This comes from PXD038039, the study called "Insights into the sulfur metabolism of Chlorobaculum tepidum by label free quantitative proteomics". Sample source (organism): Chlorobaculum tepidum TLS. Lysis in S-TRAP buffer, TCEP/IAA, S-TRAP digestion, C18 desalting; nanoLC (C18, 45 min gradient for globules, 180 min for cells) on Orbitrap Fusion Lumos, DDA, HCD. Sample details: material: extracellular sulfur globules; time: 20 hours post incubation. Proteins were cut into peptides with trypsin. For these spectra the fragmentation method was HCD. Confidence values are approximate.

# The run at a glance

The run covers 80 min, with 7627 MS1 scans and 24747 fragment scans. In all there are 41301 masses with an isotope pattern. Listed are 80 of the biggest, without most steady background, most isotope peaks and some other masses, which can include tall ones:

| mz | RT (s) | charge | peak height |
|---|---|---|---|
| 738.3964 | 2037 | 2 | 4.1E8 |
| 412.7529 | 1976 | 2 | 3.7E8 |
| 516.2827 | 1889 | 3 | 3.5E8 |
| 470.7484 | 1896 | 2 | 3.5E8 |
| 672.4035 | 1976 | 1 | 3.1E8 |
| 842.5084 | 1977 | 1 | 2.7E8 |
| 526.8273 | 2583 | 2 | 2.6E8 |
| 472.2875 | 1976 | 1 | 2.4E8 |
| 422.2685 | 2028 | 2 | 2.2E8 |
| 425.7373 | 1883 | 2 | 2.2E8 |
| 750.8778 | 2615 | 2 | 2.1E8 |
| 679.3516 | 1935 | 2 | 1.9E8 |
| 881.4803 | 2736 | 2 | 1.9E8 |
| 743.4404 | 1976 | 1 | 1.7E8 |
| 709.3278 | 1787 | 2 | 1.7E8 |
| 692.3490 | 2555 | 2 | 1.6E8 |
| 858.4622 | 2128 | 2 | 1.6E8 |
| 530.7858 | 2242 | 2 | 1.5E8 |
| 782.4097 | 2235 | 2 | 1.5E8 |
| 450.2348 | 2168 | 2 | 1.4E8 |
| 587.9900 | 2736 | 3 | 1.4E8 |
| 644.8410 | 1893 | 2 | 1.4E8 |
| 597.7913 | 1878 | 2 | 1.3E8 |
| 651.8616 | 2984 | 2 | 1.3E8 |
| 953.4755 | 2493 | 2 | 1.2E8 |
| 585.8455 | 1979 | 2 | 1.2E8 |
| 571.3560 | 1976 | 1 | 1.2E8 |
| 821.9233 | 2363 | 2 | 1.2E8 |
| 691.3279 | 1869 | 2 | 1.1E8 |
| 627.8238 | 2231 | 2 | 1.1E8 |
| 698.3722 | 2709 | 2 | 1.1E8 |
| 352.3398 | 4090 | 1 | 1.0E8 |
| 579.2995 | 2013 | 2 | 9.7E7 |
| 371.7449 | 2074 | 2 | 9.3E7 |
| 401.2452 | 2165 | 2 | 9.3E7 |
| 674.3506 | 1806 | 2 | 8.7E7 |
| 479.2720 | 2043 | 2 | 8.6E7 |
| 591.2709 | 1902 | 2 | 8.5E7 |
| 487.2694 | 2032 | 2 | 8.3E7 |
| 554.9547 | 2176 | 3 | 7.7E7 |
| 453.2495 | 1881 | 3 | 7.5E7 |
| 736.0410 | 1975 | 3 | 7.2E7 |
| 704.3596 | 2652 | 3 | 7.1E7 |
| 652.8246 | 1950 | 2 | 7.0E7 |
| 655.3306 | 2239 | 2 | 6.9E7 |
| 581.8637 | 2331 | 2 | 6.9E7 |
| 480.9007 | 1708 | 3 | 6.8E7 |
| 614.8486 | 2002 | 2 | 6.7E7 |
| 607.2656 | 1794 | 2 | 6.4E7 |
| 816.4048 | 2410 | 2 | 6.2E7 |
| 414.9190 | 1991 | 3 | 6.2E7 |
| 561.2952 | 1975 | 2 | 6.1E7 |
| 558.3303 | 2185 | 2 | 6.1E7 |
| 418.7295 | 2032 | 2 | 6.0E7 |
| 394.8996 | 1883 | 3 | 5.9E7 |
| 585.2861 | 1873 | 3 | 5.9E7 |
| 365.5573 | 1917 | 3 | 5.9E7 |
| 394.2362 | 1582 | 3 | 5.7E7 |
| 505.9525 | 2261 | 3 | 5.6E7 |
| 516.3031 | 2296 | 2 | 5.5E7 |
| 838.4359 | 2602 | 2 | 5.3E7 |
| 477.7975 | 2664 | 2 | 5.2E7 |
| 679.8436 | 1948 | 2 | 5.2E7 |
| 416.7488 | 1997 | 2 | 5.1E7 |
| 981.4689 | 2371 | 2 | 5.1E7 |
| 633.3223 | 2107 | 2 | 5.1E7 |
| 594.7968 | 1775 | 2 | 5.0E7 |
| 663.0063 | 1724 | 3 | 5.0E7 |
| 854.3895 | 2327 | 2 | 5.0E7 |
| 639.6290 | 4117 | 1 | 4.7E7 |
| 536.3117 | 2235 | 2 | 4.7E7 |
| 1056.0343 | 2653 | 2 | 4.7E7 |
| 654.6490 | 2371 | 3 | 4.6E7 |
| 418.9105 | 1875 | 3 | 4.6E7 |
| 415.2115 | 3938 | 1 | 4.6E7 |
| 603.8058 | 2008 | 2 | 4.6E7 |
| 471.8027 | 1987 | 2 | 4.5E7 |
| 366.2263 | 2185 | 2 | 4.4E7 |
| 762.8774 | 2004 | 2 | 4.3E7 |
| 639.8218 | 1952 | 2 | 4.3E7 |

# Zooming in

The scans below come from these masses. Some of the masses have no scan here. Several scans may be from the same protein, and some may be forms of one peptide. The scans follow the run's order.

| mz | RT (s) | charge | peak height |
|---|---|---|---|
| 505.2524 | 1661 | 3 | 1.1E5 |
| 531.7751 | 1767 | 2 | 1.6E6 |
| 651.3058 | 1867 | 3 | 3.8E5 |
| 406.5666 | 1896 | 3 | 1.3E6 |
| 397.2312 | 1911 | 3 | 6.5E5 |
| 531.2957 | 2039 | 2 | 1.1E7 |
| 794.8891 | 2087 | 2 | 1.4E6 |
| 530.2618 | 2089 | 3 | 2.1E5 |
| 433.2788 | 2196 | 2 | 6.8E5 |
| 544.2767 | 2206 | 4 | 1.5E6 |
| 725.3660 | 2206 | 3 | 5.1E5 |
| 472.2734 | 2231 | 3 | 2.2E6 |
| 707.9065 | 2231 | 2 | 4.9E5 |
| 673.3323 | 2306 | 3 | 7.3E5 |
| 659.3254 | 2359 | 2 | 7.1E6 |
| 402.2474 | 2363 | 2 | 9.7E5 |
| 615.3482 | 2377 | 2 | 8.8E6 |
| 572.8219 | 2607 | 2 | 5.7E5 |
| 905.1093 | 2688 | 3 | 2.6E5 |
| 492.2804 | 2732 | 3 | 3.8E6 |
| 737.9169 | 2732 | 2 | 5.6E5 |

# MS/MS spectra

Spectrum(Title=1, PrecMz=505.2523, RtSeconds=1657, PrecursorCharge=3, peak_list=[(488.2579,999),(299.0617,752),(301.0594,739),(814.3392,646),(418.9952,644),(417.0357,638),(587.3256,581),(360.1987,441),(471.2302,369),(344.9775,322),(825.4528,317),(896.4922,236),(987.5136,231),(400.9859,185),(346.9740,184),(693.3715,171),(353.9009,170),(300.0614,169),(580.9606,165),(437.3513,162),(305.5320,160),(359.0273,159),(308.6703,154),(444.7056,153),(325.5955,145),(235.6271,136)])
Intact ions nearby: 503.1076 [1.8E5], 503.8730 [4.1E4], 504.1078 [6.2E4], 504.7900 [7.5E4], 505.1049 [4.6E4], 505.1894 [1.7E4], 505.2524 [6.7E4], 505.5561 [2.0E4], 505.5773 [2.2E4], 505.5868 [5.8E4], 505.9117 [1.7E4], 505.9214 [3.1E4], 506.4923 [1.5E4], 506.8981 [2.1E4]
First choice: IEM[Oxidation]HTDALVQGQR 90%
Source protein: Adenine phosphoribosyltransferase (apt, Q8KFM9)
What each peak is:
y3	360.1987
y4	488.2579
y5	587.3256
y9	987.5136
b7	814.3392
y4-NH3	471.2302

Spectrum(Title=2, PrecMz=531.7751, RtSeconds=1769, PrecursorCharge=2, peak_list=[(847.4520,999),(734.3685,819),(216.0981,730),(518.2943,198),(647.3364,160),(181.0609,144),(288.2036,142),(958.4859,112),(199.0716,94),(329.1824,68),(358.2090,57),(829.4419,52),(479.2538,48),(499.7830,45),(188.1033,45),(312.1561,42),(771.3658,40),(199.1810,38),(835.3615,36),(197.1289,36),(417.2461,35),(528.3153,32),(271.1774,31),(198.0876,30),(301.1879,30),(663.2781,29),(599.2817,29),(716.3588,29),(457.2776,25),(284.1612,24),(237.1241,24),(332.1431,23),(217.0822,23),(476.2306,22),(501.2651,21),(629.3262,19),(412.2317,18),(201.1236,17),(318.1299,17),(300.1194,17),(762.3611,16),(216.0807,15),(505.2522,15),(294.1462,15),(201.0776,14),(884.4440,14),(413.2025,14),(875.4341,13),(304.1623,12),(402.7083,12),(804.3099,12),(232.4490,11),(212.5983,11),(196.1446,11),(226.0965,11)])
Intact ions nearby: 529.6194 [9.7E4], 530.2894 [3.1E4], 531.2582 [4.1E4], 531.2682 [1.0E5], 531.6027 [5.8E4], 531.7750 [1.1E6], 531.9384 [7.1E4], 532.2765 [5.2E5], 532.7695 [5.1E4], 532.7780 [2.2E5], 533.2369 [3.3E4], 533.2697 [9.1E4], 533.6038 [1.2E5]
First choice: SQLSETELR 99%
Source protein: Rubrerythrin family protein (CT0830, Q8KE60)
What each peak is:
y2	288.2036
y3	417.2461
y4	518.2943
y5	647.3364
y6	734.3685
y7	847.4520
b2	216.0981
b3	329.1824
y2-NH3	271.1774
y4-NH3	501.2651
y5-H2O	629.3262
y6-H2O	716.3588
y7-H2O	829.4419
y8-NH3	958.4859
y8-H2O 2+	479.2538
b2-H2O	198.0876
b2-NH3	199.0716
b3-NH3	312.1561
a2	188.1033
a3	301.1879
LS internal	201.1236
SE internal	217.0822
SET-H2O internal	300.1194
SET internal	318.1299

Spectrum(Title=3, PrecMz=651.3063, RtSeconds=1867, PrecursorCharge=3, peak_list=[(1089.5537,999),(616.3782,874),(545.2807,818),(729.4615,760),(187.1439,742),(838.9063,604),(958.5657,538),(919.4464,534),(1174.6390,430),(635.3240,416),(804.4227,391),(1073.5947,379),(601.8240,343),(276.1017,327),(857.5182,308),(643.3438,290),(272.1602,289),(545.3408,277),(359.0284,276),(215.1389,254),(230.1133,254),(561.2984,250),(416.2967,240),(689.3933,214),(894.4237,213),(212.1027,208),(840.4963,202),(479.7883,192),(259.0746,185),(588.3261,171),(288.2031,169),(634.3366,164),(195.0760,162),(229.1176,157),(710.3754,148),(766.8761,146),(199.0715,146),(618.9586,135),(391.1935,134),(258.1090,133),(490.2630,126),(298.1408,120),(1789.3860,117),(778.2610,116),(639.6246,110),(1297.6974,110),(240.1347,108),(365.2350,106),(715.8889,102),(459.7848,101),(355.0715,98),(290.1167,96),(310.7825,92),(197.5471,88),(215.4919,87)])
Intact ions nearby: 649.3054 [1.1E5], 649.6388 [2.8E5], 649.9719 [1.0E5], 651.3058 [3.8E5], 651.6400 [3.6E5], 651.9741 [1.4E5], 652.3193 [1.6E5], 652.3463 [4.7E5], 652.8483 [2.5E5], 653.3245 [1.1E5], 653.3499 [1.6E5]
First choice: M[Oxidation]QGSDDQTDTQLAEKLR 99%
Source protein: DUF4412 domain-containing protein (CT0109, Q8KG59)
What each peak is:
y2	288.2031
y3	416.2967
y4	545.3408
y5	616.3782
y6	729.4615
y6 2+	365.2350
y7	857.5182
y8	958.5657
y8 2+	479.7883
y9	1073.5947
y10	1174.6390
y13 2+	766.8761
y15 2+	838.9063
b2	276.1017
b7	778.2610
y7-NH3	840.4963
y11-NH3 2+	643.3438
y16-NH3 2+	894.4237
b2-CH4SO	212.1027
b2-NH3	259.0746
QT internal	230.1133

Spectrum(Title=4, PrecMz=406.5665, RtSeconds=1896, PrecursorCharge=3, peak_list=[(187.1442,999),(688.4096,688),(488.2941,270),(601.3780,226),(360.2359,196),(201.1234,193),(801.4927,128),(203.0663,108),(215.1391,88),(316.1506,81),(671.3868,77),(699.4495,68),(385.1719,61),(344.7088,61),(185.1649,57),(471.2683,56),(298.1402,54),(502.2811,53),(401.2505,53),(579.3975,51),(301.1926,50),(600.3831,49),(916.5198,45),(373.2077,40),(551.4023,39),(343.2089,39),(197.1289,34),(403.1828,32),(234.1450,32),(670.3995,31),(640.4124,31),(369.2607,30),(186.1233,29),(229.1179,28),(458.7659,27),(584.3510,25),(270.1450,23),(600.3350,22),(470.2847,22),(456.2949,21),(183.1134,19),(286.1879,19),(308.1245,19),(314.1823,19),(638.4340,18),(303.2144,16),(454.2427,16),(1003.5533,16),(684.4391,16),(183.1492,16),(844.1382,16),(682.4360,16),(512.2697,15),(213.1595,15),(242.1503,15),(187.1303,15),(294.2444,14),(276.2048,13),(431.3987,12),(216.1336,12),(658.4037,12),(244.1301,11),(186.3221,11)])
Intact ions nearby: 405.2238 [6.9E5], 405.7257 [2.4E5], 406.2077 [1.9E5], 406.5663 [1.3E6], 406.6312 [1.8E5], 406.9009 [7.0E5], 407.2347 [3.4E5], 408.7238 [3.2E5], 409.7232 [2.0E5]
First choice: TLSDISLQGKR 99%
Source protein: Phosphoglycerate kinase (pgk, Q8KAE1)
What each peak is:
y2	303.2144
y3	360.2359
y4	488.2941
y5	601.3780
y5 2+	301.1926
y6	688.4096
y6 2+	344.7088
y7	801.4927
y7 2+	401.2505
y8	916.5198
y8 2+	458.7659
y9	1003.5533
y9 2+	502.2811
b2	215.1391
y2-NH3	286.1879
y3-NH3	343.2089
y4-H2O	470.2847
y4-NH3	471.2683
y5-NH3	584.3510
y6-H2O	670.3995
y6-NH3	671.3868
b2-H2O	197.1289
b5-H2O	512.2697
a2	187.1442
LS-H2O internal	183.1134
GK internal	186.1233
LS internal	201.1234
SD internal	203.0663
DI internal	229.1179
LQ internal	242.1503
LSD-H2O internal	298.1402
QGK internal	314.1823
LSD internal	316.1506
SDIS internal	403.1828

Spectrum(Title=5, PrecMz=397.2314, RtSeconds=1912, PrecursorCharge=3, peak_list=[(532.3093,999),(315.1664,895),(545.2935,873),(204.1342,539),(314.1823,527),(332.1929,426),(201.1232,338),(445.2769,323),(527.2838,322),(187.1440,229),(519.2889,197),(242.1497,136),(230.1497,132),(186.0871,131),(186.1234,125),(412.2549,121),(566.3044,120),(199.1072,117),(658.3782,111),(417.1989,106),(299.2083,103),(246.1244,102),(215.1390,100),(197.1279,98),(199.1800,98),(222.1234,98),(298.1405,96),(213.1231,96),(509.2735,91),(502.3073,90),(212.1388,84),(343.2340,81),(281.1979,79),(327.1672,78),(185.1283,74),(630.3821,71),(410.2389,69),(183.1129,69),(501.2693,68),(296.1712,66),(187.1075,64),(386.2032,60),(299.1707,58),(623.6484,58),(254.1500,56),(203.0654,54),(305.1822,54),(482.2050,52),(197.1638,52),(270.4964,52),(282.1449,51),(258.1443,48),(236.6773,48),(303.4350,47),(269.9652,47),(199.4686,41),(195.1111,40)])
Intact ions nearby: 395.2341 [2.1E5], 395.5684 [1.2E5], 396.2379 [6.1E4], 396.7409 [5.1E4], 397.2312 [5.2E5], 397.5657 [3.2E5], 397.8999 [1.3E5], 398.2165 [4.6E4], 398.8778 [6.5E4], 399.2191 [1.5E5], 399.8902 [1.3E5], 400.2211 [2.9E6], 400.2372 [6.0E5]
First choice: KTLSDISLQGK 99%
Source protein: Phosphoglycerate kinase (pgk, Q8KAE1)
What each peak is:
y2	204.1342
y3	332.1929
y4	445.2769
y5	532.3093
b2	230.1497
b3	343.2340
b5	545.2935
b6	658.3782
y2-H2O	186.1234
y2-NH3	187.1075
y3-H2O	314.1823
y3-NH3	315.1664
y5-NH3 2+	258.1443
b2-H2O	212.1388
b2-NH3	213.1231
b4-H2O	412.2549
b5-H2O	527.2838
a6	630.3821
LS-H2O internal	183.1129
QG internal	186.0871
TL-CO internal	187.1440
TL-H2O internal	197.1279
LS internal	201.1232
SD internal	203.0654
TL internal	215.1390
LQ internal	242.1497
LQG internal	299.1707
SLQG internal	386.2032
TLSD internal	417.1989

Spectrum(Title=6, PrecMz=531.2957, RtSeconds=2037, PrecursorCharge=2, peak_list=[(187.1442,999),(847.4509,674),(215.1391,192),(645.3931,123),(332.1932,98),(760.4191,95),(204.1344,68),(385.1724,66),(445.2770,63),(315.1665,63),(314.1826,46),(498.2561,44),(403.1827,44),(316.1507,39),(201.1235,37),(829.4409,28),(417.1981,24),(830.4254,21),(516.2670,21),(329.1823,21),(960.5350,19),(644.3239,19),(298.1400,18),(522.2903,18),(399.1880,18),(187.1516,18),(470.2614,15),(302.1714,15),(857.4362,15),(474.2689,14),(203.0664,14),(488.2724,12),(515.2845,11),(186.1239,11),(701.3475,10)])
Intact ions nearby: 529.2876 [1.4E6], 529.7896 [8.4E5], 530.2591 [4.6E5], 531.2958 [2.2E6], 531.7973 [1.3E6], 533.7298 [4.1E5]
Relative to scan 5, this peptide measures about 128.10 Da lighter. Recurring here: scan 5's y2, y3 and y4. Moved by the same mass: that scan's b3 to 215.1391 (b2 here), b5 to 417.1981 (b4 here).
First choice: TLSDISLQGK 99%
Source protein: Phosphoglycerate kinase (pgk, Q8KAE1)
What each peak is:
y2	204.1344
y3	332.1932
y4	445.2770
y6	645.3931
y7	760.4191
y8	847.4509
y9	960.5350
b2	215.1391
b3	302.1714
b4	417.1981
y2-H2O	186.1239
y3-H2O	314.1826
y3-NH3	315.1665
y5-NH3	515.2845
y8-H2O	829.4409
y8-NH3	830.4254
b4-H2O	399.1880
a2	187.1442
precursor-H2O 2+	522.2903
LS internal	201.1235
SD internal	203.0664
LSD-H2O internal	298.1400
LSD internal	316.1507
SLQ internal	329.1823
SDIS internal	403.1827

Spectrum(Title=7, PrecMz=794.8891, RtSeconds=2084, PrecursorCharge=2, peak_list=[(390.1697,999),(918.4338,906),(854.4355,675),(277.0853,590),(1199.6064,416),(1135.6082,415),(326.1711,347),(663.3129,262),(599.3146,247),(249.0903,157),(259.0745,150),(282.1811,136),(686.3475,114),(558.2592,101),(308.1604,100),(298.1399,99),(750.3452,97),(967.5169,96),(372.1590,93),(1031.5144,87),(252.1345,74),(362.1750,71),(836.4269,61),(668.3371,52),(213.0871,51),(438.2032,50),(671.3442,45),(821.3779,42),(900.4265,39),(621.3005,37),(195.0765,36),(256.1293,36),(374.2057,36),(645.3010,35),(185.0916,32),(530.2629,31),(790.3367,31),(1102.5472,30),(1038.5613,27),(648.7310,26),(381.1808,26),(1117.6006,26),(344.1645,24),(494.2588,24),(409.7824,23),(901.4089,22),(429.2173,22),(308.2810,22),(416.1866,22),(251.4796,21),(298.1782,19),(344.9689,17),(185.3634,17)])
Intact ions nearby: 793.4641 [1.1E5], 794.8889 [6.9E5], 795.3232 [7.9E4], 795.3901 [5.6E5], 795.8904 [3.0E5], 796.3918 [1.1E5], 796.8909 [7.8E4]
First choice: M[Oxidation]EIPAIPASPQGM[Oxidation]SK 99%
Source protein: DUF4412 domain-containing protein (CT0109, Q8KG59)
What each peak is:
y3	381.1808
y4	438.2032
y6	663.3129
y7	750.3452
y8	821.3779
y9	918.4338
y10	1031.5144
y11	1102.5472
y12	1199.6064
b2	277.0853
b3	390.1697
b5	558.2592
b6	671.3442
y4-CH4SO	374.2057
y6-CH4SO	599.3146
y6-H2O	645.3010
y7-CH4SO	686.3475
y9-CH4SO	854.4355
y9-H2O	900.4265
y9-NH3	901.4089
y10-CH4SO	967.5169
y11-CH4SO	1038.5613
y12-CH4SO	1135.6082
b2-CH4SO	213.0871
b2-H2O	259.0745
b3-CH4SO	326.1711
b3-H2O	372.1590
b5-CH4SO	494.2588
a2	249.0903
a3	362.1750
a5	530.2629
SP internal	185.0916
PAS internal	256.1293
IPA internal	282.1811

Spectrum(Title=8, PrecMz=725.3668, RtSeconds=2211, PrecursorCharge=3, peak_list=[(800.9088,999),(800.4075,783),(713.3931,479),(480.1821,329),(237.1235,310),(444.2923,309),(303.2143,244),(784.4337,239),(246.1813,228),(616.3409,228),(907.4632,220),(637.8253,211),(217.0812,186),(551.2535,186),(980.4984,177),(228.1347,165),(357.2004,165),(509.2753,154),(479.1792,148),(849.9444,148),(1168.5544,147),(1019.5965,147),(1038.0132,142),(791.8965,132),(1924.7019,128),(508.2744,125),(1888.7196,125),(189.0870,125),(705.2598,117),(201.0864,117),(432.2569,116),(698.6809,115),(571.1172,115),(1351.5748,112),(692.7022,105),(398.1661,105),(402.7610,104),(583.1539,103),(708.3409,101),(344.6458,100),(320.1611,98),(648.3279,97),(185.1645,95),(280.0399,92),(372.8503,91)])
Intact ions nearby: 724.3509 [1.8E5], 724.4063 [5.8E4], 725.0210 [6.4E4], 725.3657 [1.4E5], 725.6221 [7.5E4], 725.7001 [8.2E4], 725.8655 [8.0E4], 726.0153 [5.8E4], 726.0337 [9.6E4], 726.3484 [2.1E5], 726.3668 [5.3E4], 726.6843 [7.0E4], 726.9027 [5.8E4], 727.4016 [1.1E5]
First choice: VDFNVPLDQDRNITDEKR 90%
Source protein: Phosphoglycerate kinase (pgk, Q8KAE1)
What each peak is:
y2	303.2143
y3	432.2569
y5	648.3279
y10 2+	637.8253
y13 2+	800.4075
y14 2+	849.9444
y16 2+	980.4984
y17 2+	1038.0132
y13-NH3 2+	791.8965
y13 2+ 13C	800.9088

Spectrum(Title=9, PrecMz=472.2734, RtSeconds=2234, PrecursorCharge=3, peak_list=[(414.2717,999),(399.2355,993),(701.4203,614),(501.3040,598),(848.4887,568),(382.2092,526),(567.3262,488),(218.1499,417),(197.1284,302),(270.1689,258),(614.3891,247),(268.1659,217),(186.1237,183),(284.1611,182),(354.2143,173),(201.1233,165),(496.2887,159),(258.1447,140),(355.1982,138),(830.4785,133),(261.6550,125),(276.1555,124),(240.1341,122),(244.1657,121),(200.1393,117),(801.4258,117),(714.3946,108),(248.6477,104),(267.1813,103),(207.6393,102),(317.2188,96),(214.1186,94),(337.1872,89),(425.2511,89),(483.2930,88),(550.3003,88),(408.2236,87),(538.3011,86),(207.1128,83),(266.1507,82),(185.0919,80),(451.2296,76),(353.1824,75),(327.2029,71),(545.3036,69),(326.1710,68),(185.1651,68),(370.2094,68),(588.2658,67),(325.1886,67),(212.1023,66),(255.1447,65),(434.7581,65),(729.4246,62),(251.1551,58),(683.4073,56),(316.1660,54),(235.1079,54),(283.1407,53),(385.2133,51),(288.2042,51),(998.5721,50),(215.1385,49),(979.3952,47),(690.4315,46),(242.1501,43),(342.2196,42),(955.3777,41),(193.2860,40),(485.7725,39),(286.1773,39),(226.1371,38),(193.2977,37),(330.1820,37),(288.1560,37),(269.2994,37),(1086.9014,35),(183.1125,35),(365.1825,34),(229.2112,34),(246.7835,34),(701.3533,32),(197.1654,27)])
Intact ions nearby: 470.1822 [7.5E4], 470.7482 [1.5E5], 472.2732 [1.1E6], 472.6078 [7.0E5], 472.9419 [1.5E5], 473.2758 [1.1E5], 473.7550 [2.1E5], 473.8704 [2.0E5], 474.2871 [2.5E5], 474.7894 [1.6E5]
First choice: GKVNPAFSLSPVAK 99%
Source protein: Phosphoglycerate kinase (pgk, Q8KAE1)
What each peak is:
y2	218.1499
y3	317.2188
y4	414.2717
y4 2+	207.6393
y5	501.3040
y5 2+	251.1551
y6	614.3891
y7	701.4203
y8	848.4887
b2	186.1237
b4	399.2355
b5	496.2887
b5 2+	248.6477
b6	567.3262
b7	714.3946
b8	801.4258
y2-H2O	200.1393
y2-NH3	201.1233
y5-H2O	483.2930
y5-H2O 2+	242.1501
y7-H2O	683.4073
y8-H2O	830.4785
y10-H2O	998.5721
b3-H2O	267.1813
b3-NH3	268.1659
b4-NH3	382.2092
b5-NH3 2+	240.1341
b6-NH3	550.3003
SP internal	185.0919
PV internal	197.1284
FS-CO internal	207.1128
NP internal	212.1023
VN internal	214.1186
FS internal	235.1079
SPV-H2O internal	266.1507
NPA internal	283.1407
SPV internal	284.1611
SLS internal	288.1560
PAF internal	316.1660
SPVA internal	355.1982

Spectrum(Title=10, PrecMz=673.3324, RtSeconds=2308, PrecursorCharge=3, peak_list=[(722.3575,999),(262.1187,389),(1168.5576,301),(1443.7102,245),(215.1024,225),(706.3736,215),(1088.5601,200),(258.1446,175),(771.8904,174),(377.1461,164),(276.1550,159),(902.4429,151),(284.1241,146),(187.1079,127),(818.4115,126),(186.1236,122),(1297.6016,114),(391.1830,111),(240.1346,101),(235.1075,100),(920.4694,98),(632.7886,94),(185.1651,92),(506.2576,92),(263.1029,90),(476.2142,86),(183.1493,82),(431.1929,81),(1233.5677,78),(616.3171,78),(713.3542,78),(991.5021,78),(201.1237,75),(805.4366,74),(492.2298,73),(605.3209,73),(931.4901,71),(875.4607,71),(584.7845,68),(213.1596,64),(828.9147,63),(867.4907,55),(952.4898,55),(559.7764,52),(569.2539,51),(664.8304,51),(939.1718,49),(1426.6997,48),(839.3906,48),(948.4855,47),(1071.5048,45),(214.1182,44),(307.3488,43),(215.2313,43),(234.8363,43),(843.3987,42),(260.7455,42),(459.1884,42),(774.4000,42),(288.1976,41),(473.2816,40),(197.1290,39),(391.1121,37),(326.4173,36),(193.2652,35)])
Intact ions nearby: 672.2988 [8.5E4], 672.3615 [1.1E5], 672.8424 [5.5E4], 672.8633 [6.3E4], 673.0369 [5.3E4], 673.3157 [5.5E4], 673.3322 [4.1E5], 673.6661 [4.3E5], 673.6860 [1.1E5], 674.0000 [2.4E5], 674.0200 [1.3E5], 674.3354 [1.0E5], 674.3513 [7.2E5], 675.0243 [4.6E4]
Compared with scan 8, the neutral mass is about 156.10 Da lighter. Moved by the same mass, divided by the ion's charge: scan 8's y3 to 276.1550 (y2 here), y5 to 492.2298 (y4 here), y10 2+ to 559.7764 (y9 2+ here), y13 2+ to 722.3575 (y12 2+ here), y14 2+ to 771.8904 (y13 2+ here).
First choice: VDFNVPLDQDRNITDEK 99%
Source protein: Phosphoglycerate kinase (pgk, Q8KAE1)
What each peak is:
y2	276.1550
y3	391.1830
y4	492.2298
y5	605.3209
y7	875.4607
y9 2+	559.7764
y10	1233.5677
y12	1443.7102
y12 2+	722.3575
y13 2+	771.8904
y14 2+	828.9147
y15 2+	902.4429
b2	215.1024
b4	476.2142
y2-H2O	258.1446
y11-H2O 2+	664.8304
y12-H2O 2+	713.3542
b4-NH3	459.1884
a2	187.1079
NV-CO internal	186.1236
VP internal	197.1290
NV internal	214.1182
DF-CO internal	235.1075
FN internal	262.1187
DF internal	263.1029
DFN internal	377.1461
PLDQD internal	569.2539
Likely interfering peptide: IDGM[Oxidation]KGSLIPADVTVTETR [z=3] - y4 506.2576, y6 706.3736, y7 805.4366, b8 818.4115, y8 920.4694, b9 931.4901, y9 991.5021, y10 1088.5601

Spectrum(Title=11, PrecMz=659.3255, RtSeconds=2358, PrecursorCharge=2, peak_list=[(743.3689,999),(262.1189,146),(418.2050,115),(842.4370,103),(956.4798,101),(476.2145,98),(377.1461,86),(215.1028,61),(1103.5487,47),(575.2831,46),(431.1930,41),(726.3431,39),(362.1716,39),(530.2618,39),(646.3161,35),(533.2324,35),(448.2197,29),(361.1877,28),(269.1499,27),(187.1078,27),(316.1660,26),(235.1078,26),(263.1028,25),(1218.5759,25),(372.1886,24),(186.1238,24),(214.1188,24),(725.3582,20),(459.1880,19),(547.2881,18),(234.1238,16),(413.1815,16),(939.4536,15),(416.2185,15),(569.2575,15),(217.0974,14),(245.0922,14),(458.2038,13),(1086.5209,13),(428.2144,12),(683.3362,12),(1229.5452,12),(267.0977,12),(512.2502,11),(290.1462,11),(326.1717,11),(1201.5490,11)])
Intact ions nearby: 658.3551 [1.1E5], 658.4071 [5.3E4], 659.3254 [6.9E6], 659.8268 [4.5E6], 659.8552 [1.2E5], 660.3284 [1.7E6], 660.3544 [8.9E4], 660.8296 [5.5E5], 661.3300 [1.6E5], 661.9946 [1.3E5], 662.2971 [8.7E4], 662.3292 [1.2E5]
Relative to scan 10, this peptide measures about 700.34 Da lighter. The peaks in common include scan 10's b2 and b4. Moved by the same mass, divided by the ion's charge: that scan's y10 to 533.2324 (y4 here), y12 to 743.3689 (y6 here), y12 2+ to 372.1886 (y6 2+ here).
First choice: VDFNVPLDQDR 99%
Source protein: Phosphoglycerate kinase (pgk, Q8KAE1)
What each peak is:
y2	290.1462
y3	418.2050
y4	533.2324
y5	646.3161
y6	743.3689
y6 2+	372.1886
y7	842.4370
y8	956.4798
y9	1103.5487
y10	1218.5759
b2	215.1028
b3	362.1716
b4	476.2145
b5	575.2831
y6-H2O	725.3582
y6-NH3	726.3431
y8-NH3	939.4536
y9-NH3	1086.5209
y10-NH3	1201.5490
b4-H2O	458.2038
b4-NH3	459.1880
a2	187.1078
a4	448.2197
a5	547.2881
NV-CO internal	186.1238
NV internal	214.1188
FN-CO internal	234.1238
DF-CO internal	235.1078
FN internal	262.1189
DF internal	263.1028
PLD internal	326.1717
FNV internal	361.1877
DFN internal	377.1461
PLDQD internal	569.2575

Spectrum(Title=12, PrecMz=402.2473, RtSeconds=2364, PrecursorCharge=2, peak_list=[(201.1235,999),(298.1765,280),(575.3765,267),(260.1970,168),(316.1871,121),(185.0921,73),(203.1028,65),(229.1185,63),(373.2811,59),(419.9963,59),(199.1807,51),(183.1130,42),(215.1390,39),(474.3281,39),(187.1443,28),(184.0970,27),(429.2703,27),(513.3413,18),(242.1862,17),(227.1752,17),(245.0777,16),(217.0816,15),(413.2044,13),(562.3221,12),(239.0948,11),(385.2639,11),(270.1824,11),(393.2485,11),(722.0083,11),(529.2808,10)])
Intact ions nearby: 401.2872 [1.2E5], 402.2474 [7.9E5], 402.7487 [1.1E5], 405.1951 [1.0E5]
First choice: DITTLIK 95%
Source protein: Adenine phosphoribosyltransferase (apt, Q8KFM9)
What each peak is:
y2	260.1970
y3	373.2811
y4	474.3281
y5	575.3765
b2	229.1185
y2-H2O	242.1862
b4-H2O	413.2044
a2	201.1235
TT-H2O internal	185.0921
IT-CO internal	187.1443
LI-CO internal	199.1807
TT internal	203.1028
IT internal	215.1390
LI internal	227.1752
ITT-H2O internal	298.1765
ITT internal	316.1871
ITTL internal	429.2703

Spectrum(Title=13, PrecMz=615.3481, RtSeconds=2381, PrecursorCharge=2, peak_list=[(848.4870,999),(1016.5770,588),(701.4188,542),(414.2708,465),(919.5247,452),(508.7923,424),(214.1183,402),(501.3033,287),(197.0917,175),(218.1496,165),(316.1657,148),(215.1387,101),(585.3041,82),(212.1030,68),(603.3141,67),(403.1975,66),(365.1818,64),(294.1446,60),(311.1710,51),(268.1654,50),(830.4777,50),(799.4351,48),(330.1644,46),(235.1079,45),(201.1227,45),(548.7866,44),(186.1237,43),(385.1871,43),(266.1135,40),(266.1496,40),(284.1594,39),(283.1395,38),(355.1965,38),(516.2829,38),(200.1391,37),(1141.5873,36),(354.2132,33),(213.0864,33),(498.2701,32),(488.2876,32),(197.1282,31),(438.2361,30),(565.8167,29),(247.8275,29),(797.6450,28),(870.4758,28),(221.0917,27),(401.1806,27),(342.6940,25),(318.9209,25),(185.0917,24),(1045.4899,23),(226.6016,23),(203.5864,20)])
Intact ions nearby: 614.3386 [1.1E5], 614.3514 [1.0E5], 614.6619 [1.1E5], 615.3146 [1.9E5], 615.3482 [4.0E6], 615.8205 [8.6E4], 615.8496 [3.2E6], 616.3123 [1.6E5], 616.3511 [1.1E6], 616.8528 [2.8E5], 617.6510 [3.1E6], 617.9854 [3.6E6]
Relative to scan 9, this peptide measures about 185.12 Da lighter. Recurring here: scan 9's y2, y4, y5, y7 and y8. Shifted by that mass: that scan's b4 to 214.1183 (b2 here), b5 to 311.1710 (b3 here).
First choice: VNPAFSLSPVAK 99%
Source protein: Phosphoglycerate kinase (pgk, Q8KAE1)
What each peak is:
y2	218.1496
y4	414.2708
y5	501.3033
y7	701.4188
y8	848.4870
y9	919.5247
y10	1016.5770
y10 2+	508.7923
y11 2+	565.8167
b2	214.1183
b3	311.1710
y2-H2O	200.1391
y2-NH3	201.1227
y8-H2O	830.4777
b2-NH3	197.0917
b3-NH3	294.1446
b4-NH3	365.1818
a2	186.1237
SP internal	185.0917
PV internal	197.1282
NP internal	212.1030
FS internal	235.1079
SPV-H2O internal	266.1496
PVA internal	268.1654
NPA internal	283.1395
SPV internal	284.1594
PAF internal	316.1657
SPVA internal	355.1965
PAFS internal	403.1975
PAFSL internal	516.2829
PAFSLS internal	603.3141

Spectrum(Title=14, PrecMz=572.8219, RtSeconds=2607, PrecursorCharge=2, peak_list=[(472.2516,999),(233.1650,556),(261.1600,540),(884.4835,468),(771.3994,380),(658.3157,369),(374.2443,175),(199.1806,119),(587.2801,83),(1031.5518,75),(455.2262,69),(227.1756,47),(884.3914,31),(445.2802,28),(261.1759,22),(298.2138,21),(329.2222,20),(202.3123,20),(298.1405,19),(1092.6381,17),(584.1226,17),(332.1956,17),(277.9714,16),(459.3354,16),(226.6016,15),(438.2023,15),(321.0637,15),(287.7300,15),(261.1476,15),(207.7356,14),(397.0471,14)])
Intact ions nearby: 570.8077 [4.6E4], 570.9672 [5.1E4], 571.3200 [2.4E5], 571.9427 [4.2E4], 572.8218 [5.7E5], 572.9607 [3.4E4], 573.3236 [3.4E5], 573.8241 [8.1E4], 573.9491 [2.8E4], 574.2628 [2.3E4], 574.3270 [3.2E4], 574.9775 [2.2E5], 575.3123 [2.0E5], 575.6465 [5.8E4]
First choice: IFLIADPAER 99%
Source protein: Cytidylate kinase (cmk, Q8KFN6)
What each peak is:
y4	472.2516
y5	587.2801
y6	658.3157
y7	771.3994
y8	884.4835
y9	1031.5518
b2	261.1600
b3	374.2443
y4-NH3	455.2262
a2	233.1650
LI-CO internal	199.1806
LI internal	227.1756
PAE internal	298.1405
LIA internal	298.2138
FLIA internal	445.2802

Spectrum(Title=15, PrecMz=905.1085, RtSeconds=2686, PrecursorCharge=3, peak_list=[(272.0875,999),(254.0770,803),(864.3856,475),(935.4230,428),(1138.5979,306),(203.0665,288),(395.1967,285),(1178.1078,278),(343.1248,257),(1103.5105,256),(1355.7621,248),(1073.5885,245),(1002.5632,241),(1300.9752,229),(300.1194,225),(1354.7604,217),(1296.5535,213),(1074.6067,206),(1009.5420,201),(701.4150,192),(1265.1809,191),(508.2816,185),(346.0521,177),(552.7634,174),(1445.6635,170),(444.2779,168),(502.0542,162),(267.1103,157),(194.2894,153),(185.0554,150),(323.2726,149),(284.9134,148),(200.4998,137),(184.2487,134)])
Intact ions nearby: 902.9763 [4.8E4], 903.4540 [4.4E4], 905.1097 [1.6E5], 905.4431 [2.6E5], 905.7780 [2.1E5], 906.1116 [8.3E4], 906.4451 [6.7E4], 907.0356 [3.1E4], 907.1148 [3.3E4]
First choice: DSSAPDSAGVEHAAPAIAGPFTGVLTM[Oxidation]K 60%
Source protein: DUF4412 domain-containing protein (CT0109, Q8KG59), if the peptide is right
What each peak is:
y3	395.1967
y4	508.2816
y9	1009.5420
b2	203.0665
y10-CH4SO	1002.5632
b2-H2O	185.0554
b3-H2O	272.0875
b4-H2O	343.1248
PDS internal	300.1194

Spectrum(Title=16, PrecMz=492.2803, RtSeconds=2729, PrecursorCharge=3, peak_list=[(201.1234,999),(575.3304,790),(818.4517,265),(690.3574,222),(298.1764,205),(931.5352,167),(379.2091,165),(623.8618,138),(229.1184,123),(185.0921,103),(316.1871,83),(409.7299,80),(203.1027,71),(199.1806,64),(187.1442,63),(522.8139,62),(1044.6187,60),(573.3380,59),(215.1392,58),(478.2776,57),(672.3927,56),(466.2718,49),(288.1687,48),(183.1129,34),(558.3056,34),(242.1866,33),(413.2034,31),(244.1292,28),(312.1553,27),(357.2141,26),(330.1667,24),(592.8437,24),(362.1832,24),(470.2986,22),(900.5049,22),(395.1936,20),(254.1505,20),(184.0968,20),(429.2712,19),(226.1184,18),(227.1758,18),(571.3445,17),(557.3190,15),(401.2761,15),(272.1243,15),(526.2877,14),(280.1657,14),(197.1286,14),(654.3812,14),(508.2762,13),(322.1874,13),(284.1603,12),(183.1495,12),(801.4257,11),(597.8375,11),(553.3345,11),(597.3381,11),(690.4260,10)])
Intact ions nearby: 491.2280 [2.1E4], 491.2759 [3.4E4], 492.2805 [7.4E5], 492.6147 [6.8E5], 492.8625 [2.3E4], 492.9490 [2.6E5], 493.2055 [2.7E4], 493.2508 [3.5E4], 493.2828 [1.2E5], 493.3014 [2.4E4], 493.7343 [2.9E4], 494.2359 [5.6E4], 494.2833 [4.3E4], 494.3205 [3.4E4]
Against scan 12, this peptide measures about 671.34 Da heavier. Shared peaks include that scan's b2. Shifted by that mass: that scan's y2 to 931.5352 (y8 here), y3 to 1044.6187 (y9 here).
First choice: DITTLIKDPVGFR 99%
Source protein: Adenine phosphoribosyltransferase (apt, Q8KFM9)
What each peak is:
y2	322.1874
y3	379.2091
y4	478.2776
y5	575.3304
y5 2+	288.1687
y6	690.3574
y7	818.4517
y7 2+	409.7299
y8	931.5352
y8 2+	466.2718
y9	1044.6187
y9 2+	522.8139
y10 2+	573.3380
y11 2+	623.8618
b2	229.1184
b3	330.1667
b8	900.5049
y3-NH3	362.1832
y5-NH3	558.3056
y7-NH3	801.4257
b3-H2O	312.1553
b4-H2O	413.2034
b5-H2O	526.2877
a2	201.1234
TT-H2O internal	185.0921
IT-CO internal	187.1442
PV internal	197.1286
LI-CO internal	199.1806
TT internal	203.1027
IT internal	215.1392
LI internal	227.1758
IK internal	242.1866
KD internal	244.1292
PVG internal	254.1505
ITT-H2O internal	298.1764
ITT internal	316.1871
IKD internal	357.2141
ITTL internal	429.2712
LIKD internal	470.2986

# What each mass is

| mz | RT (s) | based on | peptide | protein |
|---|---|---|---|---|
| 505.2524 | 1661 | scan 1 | IEM[Oxidation]HTDALVQGQR | apt |
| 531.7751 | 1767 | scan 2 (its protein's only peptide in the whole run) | SQLSETELR | Rubrerythrin family protein (Q8KE60) (rests on one peptide) |
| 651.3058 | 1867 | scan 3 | M[Oxidation]QGSDDQTDTQLAEKLR | DUF4412 domain-containing protein (Q8KG59) |
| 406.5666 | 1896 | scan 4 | TLSDISLQGKR | pgk |
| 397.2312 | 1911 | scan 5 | KTLSDISLQGK | pgk |
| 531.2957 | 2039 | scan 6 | TLSDISLQGK | pgk |
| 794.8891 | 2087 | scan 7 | M[Oxidation]EIPAIPASPQGM[Oxidation]SK | DUF4412 domain-containing protein (Q8KG59) |
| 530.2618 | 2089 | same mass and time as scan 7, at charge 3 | M[Oxidation]EIPAIPASPQGM[Oxidation]SK | DUF4412 domain-containing protein (Q8KG59) |
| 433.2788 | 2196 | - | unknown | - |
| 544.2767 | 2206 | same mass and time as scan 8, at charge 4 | VDFNVPLDQDRNITDEKR | pgk |
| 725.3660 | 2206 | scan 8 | VDFNVPLDQDRNITDEKR | pgk |
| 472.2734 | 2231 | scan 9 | GKVNPAFSLSPVAK | pgk |
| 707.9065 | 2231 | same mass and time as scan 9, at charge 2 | GKVNPAFSLSPVAK | pgk |
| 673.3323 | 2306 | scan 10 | VDFNVPLDQDRNITDEK | pgk |
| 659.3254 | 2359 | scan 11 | VDFNVPLDQDR | pgk |
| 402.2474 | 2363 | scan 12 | DITTLIK | apt |
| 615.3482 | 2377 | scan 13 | VNPAFSLSPVAK | pgk |
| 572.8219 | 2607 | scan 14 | IFLIADPAER | cmk |
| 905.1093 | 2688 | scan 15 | DSSAPDSAGVEHAAPAIAGPFTGVLTM[Oxidation]K (uncertain) | DUF4412 domain-containing protein (Q8KG59), if the peptide is right |
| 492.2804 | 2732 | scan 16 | DITTLIKDPVGFR | apt |
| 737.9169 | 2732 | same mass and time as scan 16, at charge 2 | DITTLIKDPVGFR | apt |

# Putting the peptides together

- Scans 1, 12 and 16: 3 peptides of Adenine phosphoribosyltransferase (apt, Q8KFM9). These scans cover residues 22-34 and 103-115 of its 177 residues.
- Scans 3 and 7: 2 peptides of DUF4412 domain-containing protein (CT0109, Q8KG59). These scans cover residues 179-195 and 239-253 of its 273 residues. Scan 15 may belong here too.
- Scans 4, 5, 6, 8, 9, 10, 11 and 13: 8 peptides of Phosphoglycerate kinase (pgk, Q8KAE1). These scans cover residues 4-15, 20-37 and 66-79 of its 397 residues.